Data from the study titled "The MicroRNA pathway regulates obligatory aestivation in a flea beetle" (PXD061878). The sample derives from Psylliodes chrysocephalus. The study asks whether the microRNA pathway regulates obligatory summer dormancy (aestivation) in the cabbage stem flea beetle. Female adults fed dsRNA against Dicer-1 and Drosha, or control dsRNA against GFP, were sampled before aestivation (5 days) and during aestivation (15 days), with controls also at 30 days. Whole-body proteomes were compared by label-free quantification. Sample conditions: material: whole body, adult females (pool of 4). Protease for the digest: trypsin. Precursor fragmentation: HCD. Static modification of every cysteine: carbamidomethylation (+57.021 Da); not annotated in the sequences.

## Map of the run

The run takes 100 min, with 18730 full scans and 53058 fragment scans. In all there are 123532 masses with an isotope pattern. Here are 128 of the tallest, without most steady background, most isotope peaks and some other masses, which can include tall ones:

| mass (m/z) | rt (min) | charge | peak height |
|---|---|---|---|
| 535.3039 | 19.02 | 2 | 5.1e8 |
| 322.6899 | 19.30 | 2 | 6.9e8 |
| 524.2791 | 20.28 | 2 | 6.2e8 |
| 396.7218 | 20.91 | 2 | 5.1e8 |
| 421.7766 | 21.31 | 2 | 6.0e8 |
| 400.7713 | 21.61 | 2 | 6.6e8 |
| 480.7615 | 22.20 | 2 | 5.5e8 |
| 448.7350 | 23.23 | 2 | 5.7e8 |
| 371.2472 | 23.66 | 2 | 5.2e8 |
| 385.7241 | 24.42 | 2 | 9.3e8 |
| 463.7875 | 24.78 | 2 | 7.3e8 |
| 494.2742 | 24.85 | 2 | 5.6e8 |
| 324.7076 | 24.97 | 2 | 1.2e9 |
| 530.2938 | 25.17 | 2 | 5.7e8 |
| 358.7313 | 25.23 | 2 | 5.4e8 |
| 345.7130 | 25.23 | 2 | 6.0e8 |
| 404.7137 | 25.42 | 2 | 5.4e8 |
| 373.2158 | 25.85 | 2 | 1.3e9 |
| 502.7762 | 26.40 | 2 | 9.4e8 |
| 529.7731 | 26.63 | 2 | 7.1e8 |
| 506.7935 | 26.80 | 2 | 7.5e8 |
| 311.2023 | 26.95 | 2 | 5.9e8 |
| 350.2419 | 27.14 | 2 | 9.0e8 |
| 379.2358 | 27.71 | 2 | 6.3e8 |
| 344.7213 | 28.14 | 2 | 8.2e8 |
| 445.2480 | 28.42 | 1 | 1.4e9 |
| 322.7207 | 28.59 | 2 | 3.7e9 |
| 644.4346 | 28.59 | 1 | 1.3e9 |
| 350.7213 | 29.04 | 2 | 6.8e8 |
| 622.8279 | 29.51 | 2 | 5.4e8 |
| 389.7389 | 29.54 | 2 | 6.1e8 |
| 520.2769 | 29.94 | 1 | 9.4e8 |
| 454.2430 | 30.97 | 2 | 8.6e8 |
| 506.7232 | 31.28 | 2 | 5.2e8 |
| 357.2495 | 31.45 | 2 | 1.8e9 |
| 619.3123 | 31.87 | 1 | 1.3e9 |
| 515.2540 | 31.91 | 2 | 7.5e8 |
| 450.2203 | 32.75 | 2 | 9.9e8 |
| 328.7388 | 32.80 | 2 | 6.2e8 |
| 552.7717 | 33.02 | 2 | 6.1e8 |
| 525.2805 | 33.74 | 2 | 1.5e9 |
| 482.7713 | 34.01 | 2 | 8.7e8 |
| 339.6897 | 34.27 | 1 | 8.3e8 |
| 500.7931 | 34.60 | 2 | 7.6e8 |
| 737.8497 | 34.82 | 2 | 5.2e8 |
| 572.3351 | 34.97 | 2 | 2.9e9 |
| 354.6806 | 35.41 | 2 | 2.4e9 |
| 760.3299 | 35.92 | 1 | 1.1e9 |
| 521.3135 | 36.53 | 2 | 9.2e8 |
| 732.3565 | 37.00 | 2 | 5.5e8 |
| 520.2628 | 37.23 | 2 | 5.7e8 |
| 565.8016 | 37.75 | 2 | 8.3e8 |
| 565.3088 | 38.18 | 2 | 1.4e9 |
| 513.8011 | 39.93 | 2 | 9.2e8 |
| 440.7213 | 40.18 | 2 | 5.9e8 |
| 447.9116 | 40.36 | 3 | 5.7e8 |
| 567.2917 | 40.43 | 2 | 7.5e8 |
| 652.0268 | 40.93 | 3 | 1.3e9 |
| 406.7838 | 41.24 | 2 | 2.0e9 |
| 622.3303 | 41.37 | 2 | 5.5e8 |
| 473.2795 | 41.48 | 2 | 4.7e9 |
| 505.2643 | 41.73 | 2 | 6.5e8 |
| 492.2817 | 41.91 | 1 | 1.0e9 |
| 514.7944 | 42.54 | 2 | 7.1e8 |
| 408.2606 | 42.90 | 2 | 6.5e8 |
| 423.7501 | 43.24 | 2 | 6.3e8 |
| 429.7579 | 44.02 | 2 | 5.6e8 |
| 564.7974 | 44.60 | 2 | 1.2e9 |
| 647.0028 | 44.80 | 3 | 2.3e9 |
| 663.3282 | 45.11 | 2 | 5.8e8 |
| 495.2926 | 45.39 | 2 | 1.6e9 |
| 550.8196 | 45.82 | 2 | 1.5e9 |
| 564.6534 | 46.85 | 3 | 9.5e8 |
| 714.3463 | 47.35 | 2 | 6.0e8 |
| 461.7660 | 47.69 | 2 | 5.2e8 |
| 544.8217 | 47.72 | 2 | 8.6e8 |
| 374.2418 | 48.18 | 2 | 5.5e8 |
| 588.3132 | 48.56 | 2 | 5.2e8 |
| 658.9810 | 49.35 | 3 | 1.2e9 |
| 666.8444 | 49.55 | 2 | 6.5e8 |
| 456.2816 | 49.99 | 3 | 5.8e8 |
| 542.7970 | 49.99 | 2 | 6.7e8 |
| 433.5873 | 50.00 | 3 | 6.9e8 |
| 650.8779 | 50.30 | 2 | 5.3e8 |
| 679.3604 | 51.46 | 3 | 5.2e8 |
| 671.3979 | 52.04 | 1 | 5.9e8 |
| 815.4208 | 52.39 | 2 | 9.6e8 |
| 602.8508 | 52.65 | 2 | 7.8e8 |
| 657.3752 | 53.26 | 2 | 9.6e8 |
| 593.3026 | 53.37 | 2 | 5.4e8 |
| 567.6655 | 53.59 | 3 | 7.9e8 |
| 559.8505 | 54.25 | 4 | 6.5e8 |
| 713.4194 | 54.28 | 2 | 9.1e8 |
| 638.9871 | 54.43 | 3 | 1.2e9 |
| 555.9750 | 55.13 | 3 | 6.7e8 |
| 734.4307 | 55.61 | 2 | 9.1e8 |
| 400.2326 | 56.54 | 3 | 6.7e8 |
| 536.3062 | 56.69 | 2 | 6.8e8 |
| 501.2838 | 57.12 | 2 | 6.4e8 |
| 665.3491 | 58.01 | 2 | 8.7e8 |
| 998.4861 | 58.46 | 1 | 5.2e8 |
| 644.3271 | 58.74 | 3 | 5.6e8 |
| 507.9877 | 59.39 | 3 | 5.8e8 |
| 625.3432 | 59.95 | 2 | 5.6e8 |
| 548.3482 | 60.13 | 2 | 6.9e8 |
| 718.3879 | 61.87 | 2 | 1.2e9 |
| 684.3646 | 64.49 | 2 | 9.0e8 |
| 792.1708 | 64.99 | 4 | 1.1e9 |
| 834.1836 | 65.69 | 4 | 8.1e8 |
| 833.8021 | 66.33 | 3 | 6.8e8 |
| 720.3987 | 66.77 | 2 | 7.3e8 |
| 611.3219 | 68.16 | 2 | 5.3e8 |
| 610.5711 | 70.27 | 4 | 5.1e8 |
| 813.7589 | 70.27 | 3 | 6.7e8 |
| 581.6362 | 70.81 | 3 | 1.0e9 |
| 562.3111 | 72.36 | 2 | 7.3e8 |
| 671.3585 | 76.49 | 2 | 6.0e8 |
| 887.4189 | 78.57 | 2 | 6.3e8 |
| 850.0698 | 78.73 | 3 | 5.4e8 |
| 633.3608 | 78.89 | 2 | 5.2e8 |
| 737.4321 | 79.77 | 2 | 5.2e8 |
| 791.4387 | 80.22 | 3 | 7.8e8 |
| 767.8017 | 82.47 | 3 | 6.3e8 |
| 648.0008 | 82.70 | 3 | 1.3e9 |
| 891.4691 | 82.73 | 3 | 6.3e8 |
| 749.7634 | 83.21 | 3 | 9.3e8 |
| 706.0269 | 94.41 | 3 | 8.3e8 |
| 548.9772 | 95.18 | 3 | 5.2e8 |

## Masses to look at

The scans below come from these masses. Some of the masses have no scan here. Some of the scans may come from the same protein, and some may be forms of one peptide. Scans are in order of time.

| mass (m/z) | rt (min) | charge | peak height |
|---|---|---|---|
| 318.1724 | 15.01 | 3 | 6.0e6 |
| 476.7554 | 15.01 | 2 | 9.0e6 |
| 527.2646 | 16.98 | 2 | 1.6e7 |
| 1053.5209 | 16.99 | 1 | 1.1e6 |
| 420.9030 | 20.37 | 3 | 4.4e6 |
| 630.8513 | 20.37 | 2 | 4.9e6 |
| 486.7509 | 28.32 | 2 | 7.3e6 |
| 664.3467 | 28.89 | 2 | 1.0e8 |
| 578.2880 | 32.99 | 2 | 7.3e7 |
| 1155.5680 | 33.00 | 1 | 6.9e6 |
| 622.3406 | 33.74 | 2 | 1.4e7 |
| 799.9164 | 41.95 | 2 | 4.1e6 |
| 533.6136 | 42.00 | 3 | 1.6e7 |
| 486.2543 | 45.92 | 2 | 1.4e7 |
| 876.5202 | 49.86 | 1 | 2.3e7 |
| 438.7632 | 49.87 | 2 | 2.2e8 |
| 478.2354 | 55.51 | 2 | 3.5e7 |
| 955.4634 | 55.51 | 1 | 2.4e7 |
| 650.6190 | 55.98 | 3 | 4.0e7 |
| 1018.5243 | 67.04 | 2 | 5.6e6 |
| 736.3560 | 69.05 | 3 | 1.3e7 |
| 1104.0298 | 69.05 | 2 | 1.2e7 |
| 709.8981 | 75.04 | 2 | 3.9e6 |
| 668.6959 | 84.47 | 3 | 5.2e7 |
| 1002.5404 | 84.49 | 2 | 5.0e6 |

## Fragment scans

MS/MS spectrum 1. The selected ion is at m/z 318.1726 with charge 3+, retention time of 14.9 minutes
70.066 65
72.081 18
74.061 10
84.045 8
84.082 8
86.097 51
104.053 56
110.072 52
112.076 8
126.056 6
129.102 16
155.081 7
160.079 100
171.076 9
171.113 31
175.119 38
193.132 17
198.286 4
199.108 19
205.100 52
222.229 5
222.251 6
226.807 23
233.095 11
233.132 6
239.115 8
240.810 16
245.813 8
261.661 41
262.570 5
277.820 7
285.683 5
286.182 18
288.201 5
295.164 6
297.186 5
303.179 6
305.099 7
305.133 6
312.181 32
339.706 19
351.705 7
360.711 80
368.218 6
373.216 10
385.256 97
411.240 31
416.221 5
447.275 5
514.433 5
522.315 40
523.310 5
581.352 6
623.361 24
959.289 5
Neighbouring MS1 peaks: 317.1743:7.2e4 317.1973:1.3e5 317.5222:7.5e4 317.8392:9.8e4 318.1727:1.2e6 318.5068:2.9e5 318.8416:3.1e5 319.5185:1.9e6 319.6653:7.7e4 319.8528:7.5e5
Top candidate: MTPTHPIR [99%]
Source protein: 14-3-3 protein zeta (PSYICH_LOCUS4650, A0A9P0G881)
What each peak is:
ion	m/z
imm. P	70.066
imm. T	74.061
imm. L/I	86.097
imm. M	104.053
imm. H	110.072
internal TP-CO	171.113
y1	175.119
y3++	193.132
internal TP	199.108
a2	205.100
b2	233.095
internal TH	239.115
y6+++	240.810
y4++	261.661
y2	288.201
y5-H2O++	303.179
y5++	312.181
y6-H2O++	351.705
y6++	360.711
y3	385.256
y7++	411.240
y4	522.315
y5	623.361

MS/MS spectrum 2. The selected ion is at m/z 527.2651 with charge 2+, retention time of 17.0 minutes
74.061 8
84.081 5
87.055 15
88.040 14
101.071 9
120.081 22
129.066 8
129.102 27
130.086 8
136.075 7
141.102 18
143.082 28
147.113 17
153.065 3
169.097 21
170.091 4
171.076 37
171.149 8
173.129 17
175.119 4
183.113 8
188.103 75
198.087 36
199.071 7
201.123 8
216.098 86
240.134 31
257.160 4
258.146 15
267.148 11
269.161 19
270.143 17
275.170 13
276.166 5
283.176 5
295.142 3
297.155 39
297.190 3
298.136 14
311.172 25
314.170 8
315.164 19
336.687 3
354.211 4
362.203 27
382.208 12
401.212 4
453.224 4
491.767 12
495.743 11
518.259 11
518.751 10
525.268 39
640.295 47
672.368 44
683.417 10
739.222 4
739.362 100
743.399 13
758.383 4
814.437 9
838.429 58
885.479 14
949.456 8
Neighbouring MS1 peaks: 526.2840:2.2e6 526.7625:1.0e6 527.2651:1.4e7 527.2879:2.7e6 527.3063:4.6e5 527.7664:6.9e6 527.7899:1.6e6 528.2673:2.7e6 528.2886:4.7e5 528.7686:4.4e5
Top candidate: NTVVDYSQK [99%]
Source protein: 14-3-3 protein zeta (PSYICH_LOCUS4650, A0A9P0G881)
What each peak is:
ion	m/z
imm. T	74.061
imm. K-NH3	84.081
a1	87.055
imm. D	88.040
imm. Q	101.071
y1-H2O	129.102
y1-NH3	130.086
imm. Y	136.075
y1	147.113
internal TV-CO	173.129
internal TV-H2O	183.113
a2	188.103
b2-H2O	198.087
b2-NH3	199.071
internal TV	201.123
b2	216.098
y2-H2O	257.160
y2-NH3	258.146
y2	275.170
b3-H2O	297.155
b3-NH3	298.136
internal VVD	314.170
b3	315.164
y3	362.203
precursor-H2O++	518.259
precursor-NH3++	518.751
y4	525.268
y5	640.295
y6	739.362
y7	838.429

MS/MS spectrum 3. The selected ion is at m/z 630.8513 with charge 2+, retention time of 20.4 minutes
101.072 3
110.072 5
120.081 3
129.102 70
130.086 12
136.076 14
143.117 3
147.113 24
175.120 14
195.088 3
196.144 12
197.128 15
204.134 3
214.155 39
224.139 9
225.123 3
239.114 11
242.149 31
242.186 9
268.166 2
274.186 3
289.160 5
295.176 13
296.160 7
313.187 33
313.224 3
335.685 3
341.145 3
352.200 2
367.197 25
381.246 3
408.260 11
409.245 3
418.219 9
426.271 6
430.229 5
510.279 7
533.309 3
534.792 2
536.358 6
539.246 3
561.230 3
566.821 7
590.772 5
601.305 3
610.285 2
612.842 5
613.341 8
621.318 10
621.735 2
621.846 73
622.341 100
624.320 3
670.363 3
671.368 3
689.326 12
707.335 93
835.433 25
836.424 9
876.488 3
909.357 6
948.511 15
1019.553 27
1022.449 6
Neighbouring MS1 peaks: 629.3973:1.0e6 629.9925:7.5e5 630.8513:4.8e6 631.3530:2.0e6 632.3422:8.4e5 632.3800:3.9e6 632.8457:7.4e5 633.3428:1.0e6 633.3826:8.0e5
Top candidate: QLALKPAGDGYK [99%]
Source protein: Peptidyl-prolyl cis-trans isomerase (PSYICH_LOCUS11068, A0A9P0D631)
What each peak is:
ion	m/z
a1	101.072
y1-H2O	129.102
y1-NH3	130.086
imm. Y	136.076
y1	147.113
a2	214.155
b2-H2O	224.139
b2-NH3	225.123
b2	242.149
internal LK	242.186
b3-H2O	295.176
b3-NH3	296.160
b3	313.187
internal ALK	313.224
internal PAGD	341.145
y3	367.197
b4-H2O	408.260
b4-NH3	409.245
y8++	418.219
b4	426.271
y10++	510.279
b5-H2O	536.358
y5	539.246
internal PAGDGY	561.230
y11++	566.821
y6	610.285
precursor-H2O++	621.846
precursor-NH3++	622.341
y7-H2O	689.326
y7	707.335
y8	835.433
b9-H2O	876.488
y9	948.511
y10	1019.553

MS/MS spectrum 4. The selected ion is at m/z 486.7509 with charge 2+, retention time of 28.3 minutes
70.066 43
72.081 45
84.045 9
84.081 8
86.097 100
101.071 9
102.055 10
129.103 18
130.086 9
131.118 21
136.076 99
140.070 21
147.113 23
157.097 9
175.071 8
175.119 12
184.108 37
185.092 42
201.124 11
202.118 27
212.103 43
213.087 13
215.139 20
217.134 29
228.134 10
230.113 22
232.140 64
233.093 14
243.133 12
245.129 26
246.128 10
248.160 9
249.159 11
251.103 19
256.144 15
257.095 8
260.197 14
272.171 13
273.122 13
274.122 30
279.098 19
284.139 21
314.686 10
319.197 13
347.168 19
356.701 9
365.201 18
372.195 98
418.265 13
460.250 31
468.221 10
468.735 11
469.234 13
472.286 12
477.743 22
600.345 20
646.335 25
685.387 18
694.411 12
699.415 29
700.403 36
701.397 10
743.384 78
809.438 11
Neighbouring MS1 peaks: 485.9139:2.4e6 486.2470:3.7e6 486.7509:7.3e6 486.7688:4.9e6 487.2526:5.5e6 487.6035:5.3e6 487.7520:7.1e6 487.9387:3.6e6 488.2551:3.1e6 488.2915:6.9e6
Top candidate: QTPWLDGR [99%]
Source protein: Peptidyl-prolyl cis-trans isomerase (PSYICH_LOCUS11068, A0A9P0D631)
What each peak is:
ion	m/z
imm. P	70.066
imm. Q-NH3	84.045
imm. L/I	86.097
a1	101.071
y1	175.119
a2	202.118
b2-H2O	212.103
b2-NH3	213.087
b2	230.113
y2	232.140
y3	347.168
y6++	372.195
y4	460.250
precursor-H2O++	477.743
y5	646.335
y6	743.384

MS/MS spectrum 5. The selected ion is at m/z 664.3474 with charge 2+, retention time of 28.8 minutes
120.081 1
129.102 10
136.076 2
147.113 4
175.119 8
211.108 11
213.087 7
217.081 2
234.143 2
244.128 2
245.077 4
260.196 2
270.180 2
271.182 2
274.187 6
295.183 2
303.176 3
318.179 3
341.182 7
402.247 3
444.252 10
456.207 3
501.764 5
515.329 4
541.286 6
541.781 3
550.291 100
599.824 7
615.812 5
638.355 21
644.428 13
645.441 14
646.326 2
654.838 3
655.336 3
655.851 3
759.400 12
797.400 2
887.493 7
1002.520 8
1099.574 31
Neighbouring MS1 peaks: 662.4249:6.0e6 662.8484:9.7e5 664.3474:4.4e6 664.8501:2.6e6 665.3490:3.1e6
Top candidate: (+42.01)-SVPDKDELVQR [99%]
Source protein: 14-3-3 protein zeta (PSYICH_LOCUS4650, A0A9P0G881)
What each peak is:
ion	m/z
y1	175.119
b2-H2O	211.108
internal PD	213.087
internal DE-CO	217.081
internal DK	244.128
internal DE	245.077
y2	303.176
internal PDK	341.182
y3	402.247
y7++	444.252
internal PDKD	456.207
y8++	501.764
y4	515.329
y9-H2O++	541.286
y9-NH3++	541.781
y9++	550.291
y10++	599.824
precursor-H2O++	655.336
y6	759.400
y7	887.493
y8	1002.520
y9	1099.574

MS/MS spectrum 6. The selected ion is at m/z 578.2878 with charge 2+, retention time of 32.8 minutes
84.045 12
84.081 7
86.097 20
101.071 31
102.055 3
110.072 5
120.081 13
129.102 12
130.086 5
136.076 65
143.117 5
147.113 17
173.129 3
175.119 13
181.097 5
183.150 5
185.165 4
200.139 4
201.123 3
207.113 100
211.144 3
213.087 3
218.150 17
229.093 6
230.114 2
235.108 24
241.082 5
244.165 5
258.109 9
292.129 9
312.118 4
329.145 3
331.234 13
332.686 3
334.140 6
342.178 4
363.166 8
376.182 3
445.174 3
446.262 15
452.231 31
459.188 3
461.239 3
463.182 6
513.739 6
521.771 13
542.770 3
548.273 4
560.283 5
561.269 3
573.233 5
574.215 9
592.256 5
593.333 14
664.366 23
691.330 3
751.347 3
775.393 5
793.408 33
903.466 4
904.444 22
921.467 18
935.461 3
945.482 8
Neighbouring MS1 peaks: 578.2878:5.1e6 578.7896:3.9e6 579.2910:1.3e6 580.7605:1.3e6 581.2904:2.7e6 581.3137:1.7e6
Top candidate: AYQEAFDIAK [99%]
Source protein: a variant or close relative of 14-3-3 protein zeta (PSYICH_LOCUS4650, A0A9P0G881)
What each peak is:
ion	m/z
imm. E-H2O	84.045
imm. K-NH3	84.081
imm. L/I	86.097
imm. Q	101.071
imm. E	102.055
imm. F	120.081
y1-H2O	129.102
y1-NH3	130.086
imm. Y	136.076
y1	147.113
y2-H2O	200.139
y2-NH3	201.123
a2	207.113
y2	218.150
internal QE-CO	230.114
b2	235.108
internal QE	258.109
internal YQ	292.129
internal QEA	329.145
y3	331.234
y6++	332.686
internal AFD	334.140
b3	363.166
y4	446.262
y8-H2O++	452.231
y8++	461.239
internal EAFD	463.182
y9++	542.770
y5	593.333
y6	664.366
y7-H2O	775.393
y7	793.408
y8-NH3	904.444
y8	921.467

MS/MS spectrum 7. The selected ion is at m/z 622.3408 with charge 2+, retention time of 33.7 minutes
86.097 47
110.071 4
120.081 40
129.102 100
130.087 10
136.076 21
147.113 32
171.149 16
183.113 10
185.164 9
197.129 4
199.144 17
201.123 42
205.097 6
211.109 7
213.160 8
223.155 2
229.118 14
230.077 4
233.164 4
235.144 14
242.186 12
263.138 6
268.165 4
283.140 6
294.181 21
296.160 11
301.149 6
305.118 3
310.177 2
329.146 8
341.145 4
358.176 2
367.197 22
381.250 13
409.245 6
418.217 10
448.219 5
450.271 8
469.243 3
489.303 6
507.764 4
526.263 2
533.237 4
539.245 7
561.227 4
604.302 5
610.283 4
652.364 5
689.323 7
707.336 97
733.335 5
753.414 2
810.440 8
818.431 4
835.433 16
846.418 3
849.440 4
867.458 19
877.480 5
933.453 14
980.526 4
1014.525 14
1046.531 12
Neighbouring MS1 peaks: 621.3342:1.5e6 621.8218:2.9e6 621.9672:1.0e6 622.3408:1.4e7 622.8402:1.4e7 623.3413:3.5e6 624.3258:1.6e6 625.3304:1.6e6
Against scan 3, the neutral mass is about 17.02 Da lighter. The peaks in common include that scan's y1, y3, y5, y6, y7, y8 and y8++. Moved by the same mass: scan 3's b3 to 296.160, b4 to 409.245.
Top candidate: (-17.03)-QLALKPAGDGYK [99%]
Source protein: Peptidyl-prolyl cis-trans isomerase (PSYICH_LOCUS11068, A0A9P0D631)
What each peak is:
ion	m/z
imm. L/I	86.097
y1-H2O	129.102
y1-NH3	130.087
imm. Y	136.076
y1	147.113
a2	197.129
internal GDG	230.077
a3	268.165
b3	296.160
y2	310.177
internal PAGD	341.145
y3	367.197
a4	381.250
b4	409.245
y8++	418.217
y5	539.245
internal PAGDGY	561.227
y6	610.283
y7-H2O	689.323
y7	707.336
y8	835.433
b9	877.480

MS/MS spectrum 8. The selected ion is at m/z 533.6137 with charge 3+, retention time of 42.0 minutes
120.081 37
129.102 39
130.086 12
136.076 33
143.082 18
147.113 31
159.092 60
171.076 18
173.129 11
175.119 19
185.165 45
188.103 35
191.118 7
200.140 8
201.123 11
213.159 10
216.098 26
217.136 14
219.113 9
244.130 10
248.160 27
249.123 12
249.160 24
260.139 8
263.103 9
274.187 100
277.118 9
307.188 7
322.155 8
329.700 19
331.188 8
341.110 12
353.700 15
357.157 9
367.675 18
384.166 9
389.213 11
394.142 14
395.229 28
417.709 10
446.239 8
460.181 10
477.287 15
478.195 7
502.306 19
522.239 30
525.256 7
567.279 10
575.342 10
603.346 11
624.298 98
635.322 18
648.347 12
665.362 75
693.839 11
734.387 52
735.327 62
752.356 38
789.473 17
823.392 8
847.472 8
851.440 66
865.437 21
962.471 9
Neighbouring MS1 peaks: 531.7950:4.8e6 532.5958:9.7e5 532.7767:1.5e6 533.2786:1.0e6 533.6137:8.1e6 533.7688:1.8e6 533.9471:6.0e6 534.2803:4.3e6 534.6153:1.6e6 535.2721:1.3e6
Top candidate: VIKDFMIQGGDFTK [99%]
Source protein: Peptidyl-prolyl cis-trans isomerase (PSYICH_LOCUS11068, A0A9P0D631)
What each peak is:
ion	m/z
imm. F	120.081
y1-H2O	129.102
y1-NH3	130.086
y1	147.113
a2	185.165
b2	213.159
y2	248.160
y7-H2O++	367.675
internal DFM	394.142
y3	395.229
internal KDFM	522.239
y5	567.279
b5	603.346
y6	624.298
y12++	693.839
b6	734.387
y7-NH3	735.327
y7	752.356
b7	847.472
y8	865.437

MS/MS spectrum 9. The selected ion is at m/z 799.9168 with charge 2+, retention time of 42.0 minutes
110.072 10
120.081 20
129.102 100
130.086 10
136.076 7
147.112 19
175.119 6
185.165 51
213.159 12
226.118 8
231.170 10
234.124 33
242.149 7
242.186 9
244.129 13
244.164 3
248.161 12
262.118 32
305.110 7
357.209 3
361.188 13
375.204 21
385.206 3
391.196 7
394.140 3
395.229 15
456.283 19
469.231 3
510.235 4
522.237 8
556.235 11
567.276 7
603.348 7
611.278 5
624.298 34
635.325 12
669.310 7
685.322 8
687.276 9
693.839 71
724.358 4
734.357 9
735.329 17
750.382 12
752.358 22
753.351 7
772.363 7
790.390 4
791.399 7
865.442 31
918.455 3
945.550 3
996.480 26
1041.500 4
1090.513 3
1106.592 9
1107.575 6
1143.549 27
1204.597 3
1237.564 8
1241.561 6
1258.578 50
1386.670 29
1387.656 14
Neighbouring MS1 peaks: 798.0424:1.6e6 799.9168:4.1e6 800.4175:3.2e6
Same neutral mass as scan 8, at another charge and at about the same time. Shared peaks include scan 8's y1, y2, y3, y5, y6, y7, y8 and y12++.
Top candidate: VIKDFMIQGGDFTK [99%]
Source protein: Peptidyl-prolyl cis-trans isomerase (PSYICH_LOCUS11068, A0A9P0D631)
What each peak is:
ion	m/z
imm. F	120.081
y1-H2O	129.102
y1-NH3	130.086
y1	147.112
a2	185.165
b2	213.159
internal IQ	242.149
internal IK	242.186
internal KD	244.129
y2	248.161
internal KDF	391.196
internal DFM	394.140
y3	395.229
b4	456.283
internal KDFM	522.237
y5	567.276
b5	603.348
y6	624.298
y12-NH3++	685.322
y12++	693.839
y7-NH3	735.329
y13++	750.382
y7	752.358
precursor-NH3++	791.399
y8	865.442
y9	996.480
y10	1143.549
b11	1204.597
y11-NH3	1241.561
y11	1258.578
y12	1386.670

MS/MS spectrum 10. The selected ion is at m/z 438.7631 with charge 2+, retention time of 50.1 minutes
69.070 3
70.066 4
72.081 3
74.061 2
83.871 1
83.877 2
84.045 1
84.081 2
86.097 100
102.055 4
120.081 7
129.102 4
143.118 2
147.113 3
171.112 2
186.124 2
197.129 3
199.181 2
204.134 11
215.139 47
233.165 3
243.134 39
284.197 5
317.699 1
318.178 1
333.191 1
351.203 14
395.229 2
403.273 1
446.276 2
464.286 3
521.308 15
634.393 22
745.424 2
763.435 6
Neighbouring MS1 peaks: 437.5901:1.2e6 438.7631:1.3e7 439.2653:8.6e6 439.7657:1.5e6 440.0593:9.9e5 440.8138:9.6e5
Top candidate: IEIGLFGK [99%]
Source protein: Peptidyl-prolyl cis-trans isomerase (PSYICH_LOCUS11068, A0A9P0D631)
What each peak is:
ion	m/z
imm. E-H2O	84.045
imm. K-NH3	84.081
imm. L/I	86.097
imm. E	102.055
imm. F	120.081
y1-H2O	129.102
internal IG-CO	143.118
y1	147.113
internal IG	171.112
y2-H2O	186.124
y2	204.134
a2	215.139
b2	243.134
internal IGL	284.197
y6++	317.699
internal GLF	318.178
y3-H2O	333.191
y3	351.203
b4-H2O	395.229
y4-H2O	446.276
y4	464.286
y5	521.308
y6	634.393
y7-H2O	745.424
y7	763.435

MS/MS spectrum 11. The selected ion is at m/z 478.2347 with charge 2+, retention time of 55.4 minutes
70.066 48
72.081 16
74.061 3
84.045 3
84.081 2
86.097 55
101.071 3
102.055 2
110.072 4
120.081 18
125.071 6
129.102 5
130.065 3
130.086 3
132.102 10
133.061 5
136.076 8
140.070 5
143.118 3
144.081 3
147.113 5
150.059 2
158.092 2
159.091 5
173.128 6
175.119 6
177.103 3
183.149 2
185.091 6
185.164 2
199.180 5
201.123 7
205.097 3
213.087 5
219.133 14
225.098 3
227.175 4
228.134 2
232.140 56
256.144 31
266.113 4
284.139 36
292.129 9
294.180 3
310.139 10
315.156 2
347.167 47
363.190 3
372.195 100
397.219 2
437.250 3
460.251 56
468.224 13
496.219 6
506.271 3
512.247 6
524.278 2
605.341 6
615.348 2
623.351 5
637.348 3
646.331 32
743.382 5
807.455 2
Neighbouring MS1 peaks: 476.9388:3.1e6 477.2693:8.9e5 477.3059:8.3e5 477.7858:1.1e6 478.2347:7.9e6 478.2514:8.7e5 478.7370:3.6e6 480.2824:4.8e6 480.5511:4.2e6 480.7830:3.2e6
Compared with scan 4, the neutral mass is about 17.03 Da lighter. Recurring here: scan 4's y1, y2, y3, y4, y5, y6 and y6++. Shifted by that mass: that scan's b2 to 213.087.
Top candidate: (-17.03)-QTPWLDGR [99%]
Source protein: Peptidyl-prolyl cis-trans isomerase (PSYICH_LOCUS11068, A0A9P0D631)
What each peak is:
ion	m/z
imm. P	70.066
imm. T	74.061
a1	84.045
imm. L/I	86.097
imm. Q	101.071
y1-NH3	158.092
imm. W	159.091
y1	175.119
a2	185.091
b2	213.087
y2	232.140
internal PW-CO	256.144
internal PW	284.139
b3-H2O	292.129
b3	310.139
y5-NH3++	315.156
y3	347.167
y6-H2O++	363.190
y6++	372.195
y4	460.251
a4	468.224
b4	496.219
internal PWLD	512.247
y5	646.331
y6	743.382

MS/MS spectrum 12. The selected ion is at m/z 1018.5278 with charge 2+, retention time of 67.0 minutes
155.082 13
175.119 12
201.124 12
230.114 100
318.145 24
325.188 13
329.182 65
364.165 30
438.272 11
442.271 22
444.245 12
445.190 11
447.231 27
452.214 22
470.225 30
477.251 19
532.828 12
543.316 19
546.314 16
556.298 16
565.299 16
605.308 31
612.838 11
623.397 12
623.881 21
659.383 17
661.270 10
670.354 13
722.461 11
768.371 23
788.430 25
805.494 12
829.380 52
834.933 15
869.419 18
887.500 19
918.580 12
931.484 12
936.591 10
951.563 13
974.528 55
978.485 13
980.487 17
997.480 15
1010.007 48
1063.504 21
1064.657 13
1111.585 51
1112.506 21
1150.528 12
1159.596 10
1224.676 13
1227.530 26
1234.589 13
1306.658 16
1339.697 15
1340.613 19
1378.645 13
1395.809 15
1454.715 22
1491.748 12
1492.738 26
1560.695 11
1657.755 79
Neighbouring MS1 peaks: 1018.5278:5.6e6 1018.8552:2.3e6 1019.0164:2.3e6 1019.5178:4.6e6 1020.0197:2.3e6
Top candidate: VTDKVWFDITIGDEAIGR with an M+1 precursor [85%]
Source protein: Peptidyl-prolyl cis-trans isomerase (PSYICH_LOCUS11068, A0A9P0D631)
What each peak is:
ion	m/z
y1	175.119
b2	201.124
b4	444.245
b5	543.316
y9	931.484
y11	1159.596
y12	1306.658
y13	1492.738

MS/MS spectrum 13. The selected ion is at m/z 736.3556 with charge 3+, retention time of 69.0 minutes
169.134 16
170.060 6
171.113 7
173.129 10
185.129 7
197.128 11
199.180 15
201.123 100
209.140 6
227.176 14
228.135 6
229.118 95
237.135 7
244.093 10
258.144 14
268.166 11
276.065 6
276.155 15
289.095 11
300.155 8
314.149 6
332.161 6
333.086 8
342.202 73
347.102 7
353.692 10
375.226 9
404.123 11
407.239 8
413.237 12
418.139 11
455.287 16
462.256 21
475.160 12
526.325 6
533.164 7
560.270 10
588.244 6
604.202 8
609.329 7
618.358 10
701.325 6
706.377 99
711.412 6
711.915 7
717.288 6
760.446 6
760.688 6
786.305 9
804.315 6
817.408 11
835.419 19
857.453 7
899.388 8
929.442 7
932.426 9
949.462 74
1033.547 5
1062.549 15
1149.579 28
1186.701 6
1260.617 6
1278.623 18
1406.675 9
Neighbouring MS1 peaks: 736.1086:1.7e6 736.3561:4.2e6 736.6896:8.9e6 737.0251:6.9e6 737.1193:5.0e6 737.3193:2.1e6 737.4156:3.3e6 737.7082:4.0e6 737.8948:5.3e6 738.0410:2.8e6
Top candidate: DIIIADCGAESINEPFSVEK [99%]
Source protein: Peptidyl-prolyl cis-trans isomerase (PSYICH_LOCUS11068, A0A9P0D631)
What each peak is:
ion	m/z
internal IA	185.129
internal II-CO	199.180
a2	201.123
internal II	227.176
internal IN	228.135
b2	229.118
internal NE	244.093
y2-H2O	258.144
internal DC	276.065
y2	276.155
internal CGA	289.095
internal IAD	300.155
internal PFS-H2O	314.149
internal PFS	332.161
internal DCG	333.086
b3	342.202
internal ADC	347.102
y6++	353.692
y3	375.226
internal ADCG	404.123
internal IIAD	413.237
internal CGAE	418.139
b4	455.287
y4	462.256
b5	526.325
internal PFSVE	560.270
y5	609.329
y6	706.377
y7-H2O	817.408
y7	835.419
b9	929.442
y8	949.462
y9	1062.549
y10	1149.579
y11-H2O	1260.617
y11	1278.623
y13	1406.675

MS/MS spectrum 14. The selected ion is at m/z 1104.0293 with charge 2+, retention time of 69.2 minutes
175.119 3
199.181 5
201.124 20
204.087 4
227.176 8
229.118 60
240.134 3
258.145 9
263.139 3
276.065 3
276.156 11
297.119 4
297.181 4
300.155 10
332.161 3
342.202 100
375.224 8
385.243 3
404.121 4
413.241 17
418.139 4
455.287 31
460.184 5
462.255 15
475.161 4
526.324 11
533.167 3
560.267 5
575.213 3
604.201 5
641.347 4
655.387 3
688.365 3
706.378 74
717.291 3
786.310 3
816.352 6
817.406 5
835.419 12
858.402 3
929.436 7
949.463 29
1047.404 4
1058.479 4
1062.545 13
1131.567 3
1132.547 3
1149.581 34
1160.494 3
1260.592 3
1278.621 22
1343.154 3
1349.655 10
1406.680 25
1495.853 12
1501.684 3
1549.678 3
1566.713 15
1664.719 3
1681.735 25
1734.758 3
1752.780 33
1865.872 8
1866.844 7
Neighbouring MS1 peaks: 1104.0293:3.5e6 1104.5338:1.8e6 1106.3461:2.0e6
Same neutral mass as scan 13, at another charge and at about the same time. The peaks in common include scan 13's y4, y6, y7, y8, y9, y10, y11 and y13.
Top candidate: DIIIADCGAESINEPFSVEK [99%]
Source protein: Peptidyl-prolyl cis-trans isomerase (PSYICH_LOCUS11068, A0A9P0D631)
What each peak is:
ion	m/z
internal II-CO	199.181
a2	201.124
internal II	227.176
b2	229.118
y2-H2O	258.145
internal DC	276.065
y2	276.156
internal IAD	300.155
internal PFS	332.161
b3	342.202
y3	375.224
internal ADCG	404.121
internal IIAD	413.241
internal CGAE	418.139
b4	455.287
internal IADC	460.184
y4	462.255
b5	526.324
b6	641.347
y6-H2O	688.365
y6	706.378
y7-H2O	817.406
y7	835.419
b8	858.402
b9	929.436
y8	949.463
b10	1058.479
y9	1062.545
y10-H2O	1131.567
y10-NH3	1132.547
y10	1149.581
y11	1278.621
y12	1349.655
y13	1406.680
b14	1501.684
y14-NH3	1549.678
y14	1566.713
y15-NH3	1664.719
y15	1681.735
y16-H2O	1734.758
y16	1752.780
y17	1865.872

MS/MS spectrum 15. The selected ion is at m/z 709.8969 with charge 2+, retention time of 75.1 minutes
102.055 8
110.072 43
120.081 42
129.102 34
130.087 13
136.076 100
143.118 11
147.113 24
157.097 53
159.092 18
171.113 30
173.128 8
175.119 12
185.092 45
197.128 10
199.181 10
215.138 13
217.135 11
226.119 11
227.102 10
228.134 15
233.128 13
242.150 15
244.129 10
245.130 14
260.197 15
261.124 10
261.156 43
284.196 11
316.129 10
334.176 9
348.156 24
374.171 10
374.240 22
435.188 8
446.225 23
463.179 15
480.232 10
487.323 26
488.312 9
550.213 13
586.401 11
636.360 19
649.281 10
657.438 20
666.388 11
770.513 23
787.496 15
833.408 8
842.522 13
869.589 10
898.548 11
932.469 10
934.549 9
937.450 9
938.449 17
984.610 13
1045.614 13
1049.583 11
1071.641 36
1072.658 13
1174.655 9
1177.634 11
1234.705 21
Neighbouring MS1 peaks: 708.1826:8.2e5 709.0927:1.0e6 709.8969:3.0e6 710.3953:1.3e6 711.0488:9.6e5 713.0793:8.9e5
Top candidate: SPYSDVLAVLINK [99%]
Source protein: Isopentenyl diphosphate synthase (ids3, A0A140AZ60)
What each peak is:
ion	m/z
y1-H2O	129.102
y1-NH3	130.087
imm. Y	136.076
internal AV-CO	143.118
y1	147.113
a2	157.097
internal AV	171.113
b2	185.092
internal IN	228.134
internal PY-CO	233.128
y2-NH3	244.129
internal PY	261.124
y2	261.156
internal VLA	284.196
b3	348.156
y3	374.240
b4	435.188
internal PYSD	463.179
y4	487.323
b5	550.213
b6	649.281
y12++	666.388
y7	770.513
b8	833.408
y8	869.589
b9	932.469
y9	984.610
y10	1071.641
y11	1234.705

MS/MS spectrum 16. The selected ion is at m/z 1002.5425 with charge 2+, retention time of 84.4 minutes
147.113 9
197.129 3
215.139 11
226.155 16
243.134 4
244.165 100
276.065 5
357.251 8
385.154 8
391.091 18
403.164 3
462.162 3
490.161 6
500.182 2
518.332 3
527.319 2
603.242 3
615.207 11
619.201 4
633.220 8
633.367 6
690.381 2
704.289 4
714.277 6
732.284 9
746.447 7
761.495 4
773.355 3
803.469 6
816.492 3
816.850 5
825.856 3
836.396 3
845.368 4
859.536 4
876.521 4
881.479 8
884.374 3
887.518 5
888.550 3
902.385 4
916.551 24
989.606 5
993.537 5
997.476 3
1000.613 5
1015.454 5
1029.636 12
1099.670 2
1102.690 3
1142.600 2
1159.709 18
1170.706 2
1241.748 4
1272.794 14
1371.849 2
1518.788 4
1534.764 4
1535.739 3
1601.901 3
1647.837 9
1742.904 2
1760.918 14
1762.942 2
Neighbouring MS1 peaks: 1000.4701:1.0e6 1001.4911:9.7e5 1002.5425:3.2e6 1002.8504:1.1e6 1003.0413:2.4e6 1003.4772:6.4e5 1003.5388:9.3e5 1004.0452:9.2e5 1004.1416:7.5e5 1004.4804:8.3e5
Top candidate: EICDDVLGLLDKYLIPK [99%]
Source protein: 14-3-3 protein zeta (PSYICH_LOCUS4650, A0A9P0G881)
What each peak is:
ion	m/z
y1	147.113
a2	215.139
y2-H2O	226.155
b2	243.134
y2	244.165
internal CD	276.065
y3	357.251
b3-H2O	385.154
internal CDD	391.091
b3	403.164
internal CDDV	490.161
b4-H2O	500.182
internal KYLI	518.332
b5-H2O	615.207
b5	633.220
a6	704.289
b6-H2O	714.277
b6	732.284
y6	761.495
b7	845.368
y7	876.521
y15++	881.479
b8-H2O	884.374
b8	902.385
y8	989.606
precursor-H2O++	993.537
b9-H2O	997.476
y9	1102.690
y10	1159.709
y11	1272.794
y12	1371.849
b13	1534.764
y14	1601.901
b14	1647.837
b15-H2O	1742.904
b15	1760.918

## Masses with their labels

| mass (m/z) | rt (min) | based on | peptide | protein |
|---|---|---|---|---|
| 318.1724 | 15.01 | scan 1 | MTPTHPIR | 14-3-3 protein zeta (A0A9P0G881) |
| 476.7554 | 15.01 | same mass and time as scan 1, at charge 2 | MTPTHPIR | 14-3-3 protein zeta (A0A9P0G881) |
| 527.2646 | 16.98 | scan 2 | NTVVDYSQK | 14-3-3 protein zeta (A0A9P0G881) |
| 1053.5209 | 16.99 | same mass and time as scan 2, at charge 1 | NTVVDYSQK | 14-3-3 protein zeta (A0A9P0G881) |
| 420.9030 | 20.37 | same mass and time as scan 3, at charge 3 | QLALKPAGDGYK | Peptidyl-prolyl cis-trans isomerase (A0A9P0D631) |
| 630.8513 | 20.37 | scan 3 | QLALKPAGDGYK | Peptidyl-prolyl cis-trans isomerase (A0A9P0D631) |
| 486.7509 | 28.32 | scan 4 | QTPWLDGR | Peptidyl-prolyl cis-trans isomerase (A0A9P0D631) |
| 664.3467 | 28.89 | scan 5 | (+42.01)-SVPDKDELVQR | 14-3-3 protein zeta (A0A9P0G881) |
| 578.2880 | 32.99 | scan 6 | AYQEAFDIAK | a variant or close relative of 14-3-3 protein zeta (A0A9P0G881) |
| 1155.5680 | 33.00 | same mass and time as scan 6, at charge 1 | AYQEAFDIAK | a variant or close relative of 14-3-3 protein zeta (A0A9P0G881) |
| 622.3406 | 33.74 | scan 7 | (-17.03)-QLALKPAGDGYK | Peptidyl-prolyl cis-trans isomerase (A0A9P0D631) |
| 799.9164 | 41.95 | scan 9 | VIKDFMIQGGDFTK | Peptidyl-prolyl cis-trans isomerase (A0A9P0D631) |
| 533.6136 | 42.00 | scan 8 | VIKDFMIQGGDFTK | Peptidyl-prolyl cis-trans isomerase (A0A9P0D631) |
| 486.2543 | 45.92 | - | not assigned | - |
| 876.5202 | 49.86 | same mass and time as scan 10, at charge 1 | IEIGLFGK | Peptidyl-prolyl cis-trans isomerase (A0A9P0D631) |
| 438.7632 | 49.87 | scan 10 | IEIGLFGK | Peptidyl-prolyl cis-trans isomerase (A0A9P0D631) |
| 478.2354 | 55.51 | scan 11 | (-17.03)-QTPWLDGR | Peptidyl-prolyl cis-trans isomerase (A0A9P0D631) |
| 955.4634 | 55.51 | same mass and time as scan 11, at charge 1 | (-17.03)-QTPWLDGR | Peptidyl-prolyl cis-trans isomerase (A0A9P0D631) |
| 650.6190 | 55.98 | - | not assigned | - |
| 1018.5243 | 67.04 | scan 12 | VTDKVWFDITIGDEAIGR with an M+1 precursor | Peptidyl-prolyl cis-trans isomerase (A0A9P0D631) |
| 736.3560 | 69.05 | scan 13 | DIIIADCGAESINEPFSVEK | Peptidyl-prolyl cis-trans isomerase (A0A9P0D631) |
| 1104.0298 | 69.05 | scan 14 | DIIIADCGAESINEPFSVEK | Peptidyl-prolyl cis-trans isomerase (A0A9P0D631) |
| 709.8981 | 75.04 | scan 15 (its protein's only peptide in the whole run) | SPYSDVLAVLINK | ids3 (rests on one peptide) |
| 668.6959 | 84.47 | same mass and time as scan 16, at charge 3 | EICDDVLGLLDKYLIPK | 14-3-3 protein zeta (A0A9P0G881) |
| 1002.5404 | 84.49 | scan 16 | EICDDVLGLLDKYLIPK | 14-3-3 protein zeta (A0A9P0G881) |

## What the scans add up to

- Scans 1, 2, 5, 6 and 16: 5 peptides of 14-3-3 protein zeta (PSYICH_LOCUS4650, A0A9P0G881) or of its close relatives.
- Scans 3, 4, 7, 8, 9, 10, 11, 12, 13 and 14: 6 peptides of Peptidyl-prolyl cis-trans isomerase (PSYICH_LOCUS11068, A0A9P0D631). These scans cover residues 46-71, 82-93, 100-113, 162-169 and 200-219 of its 224 residues.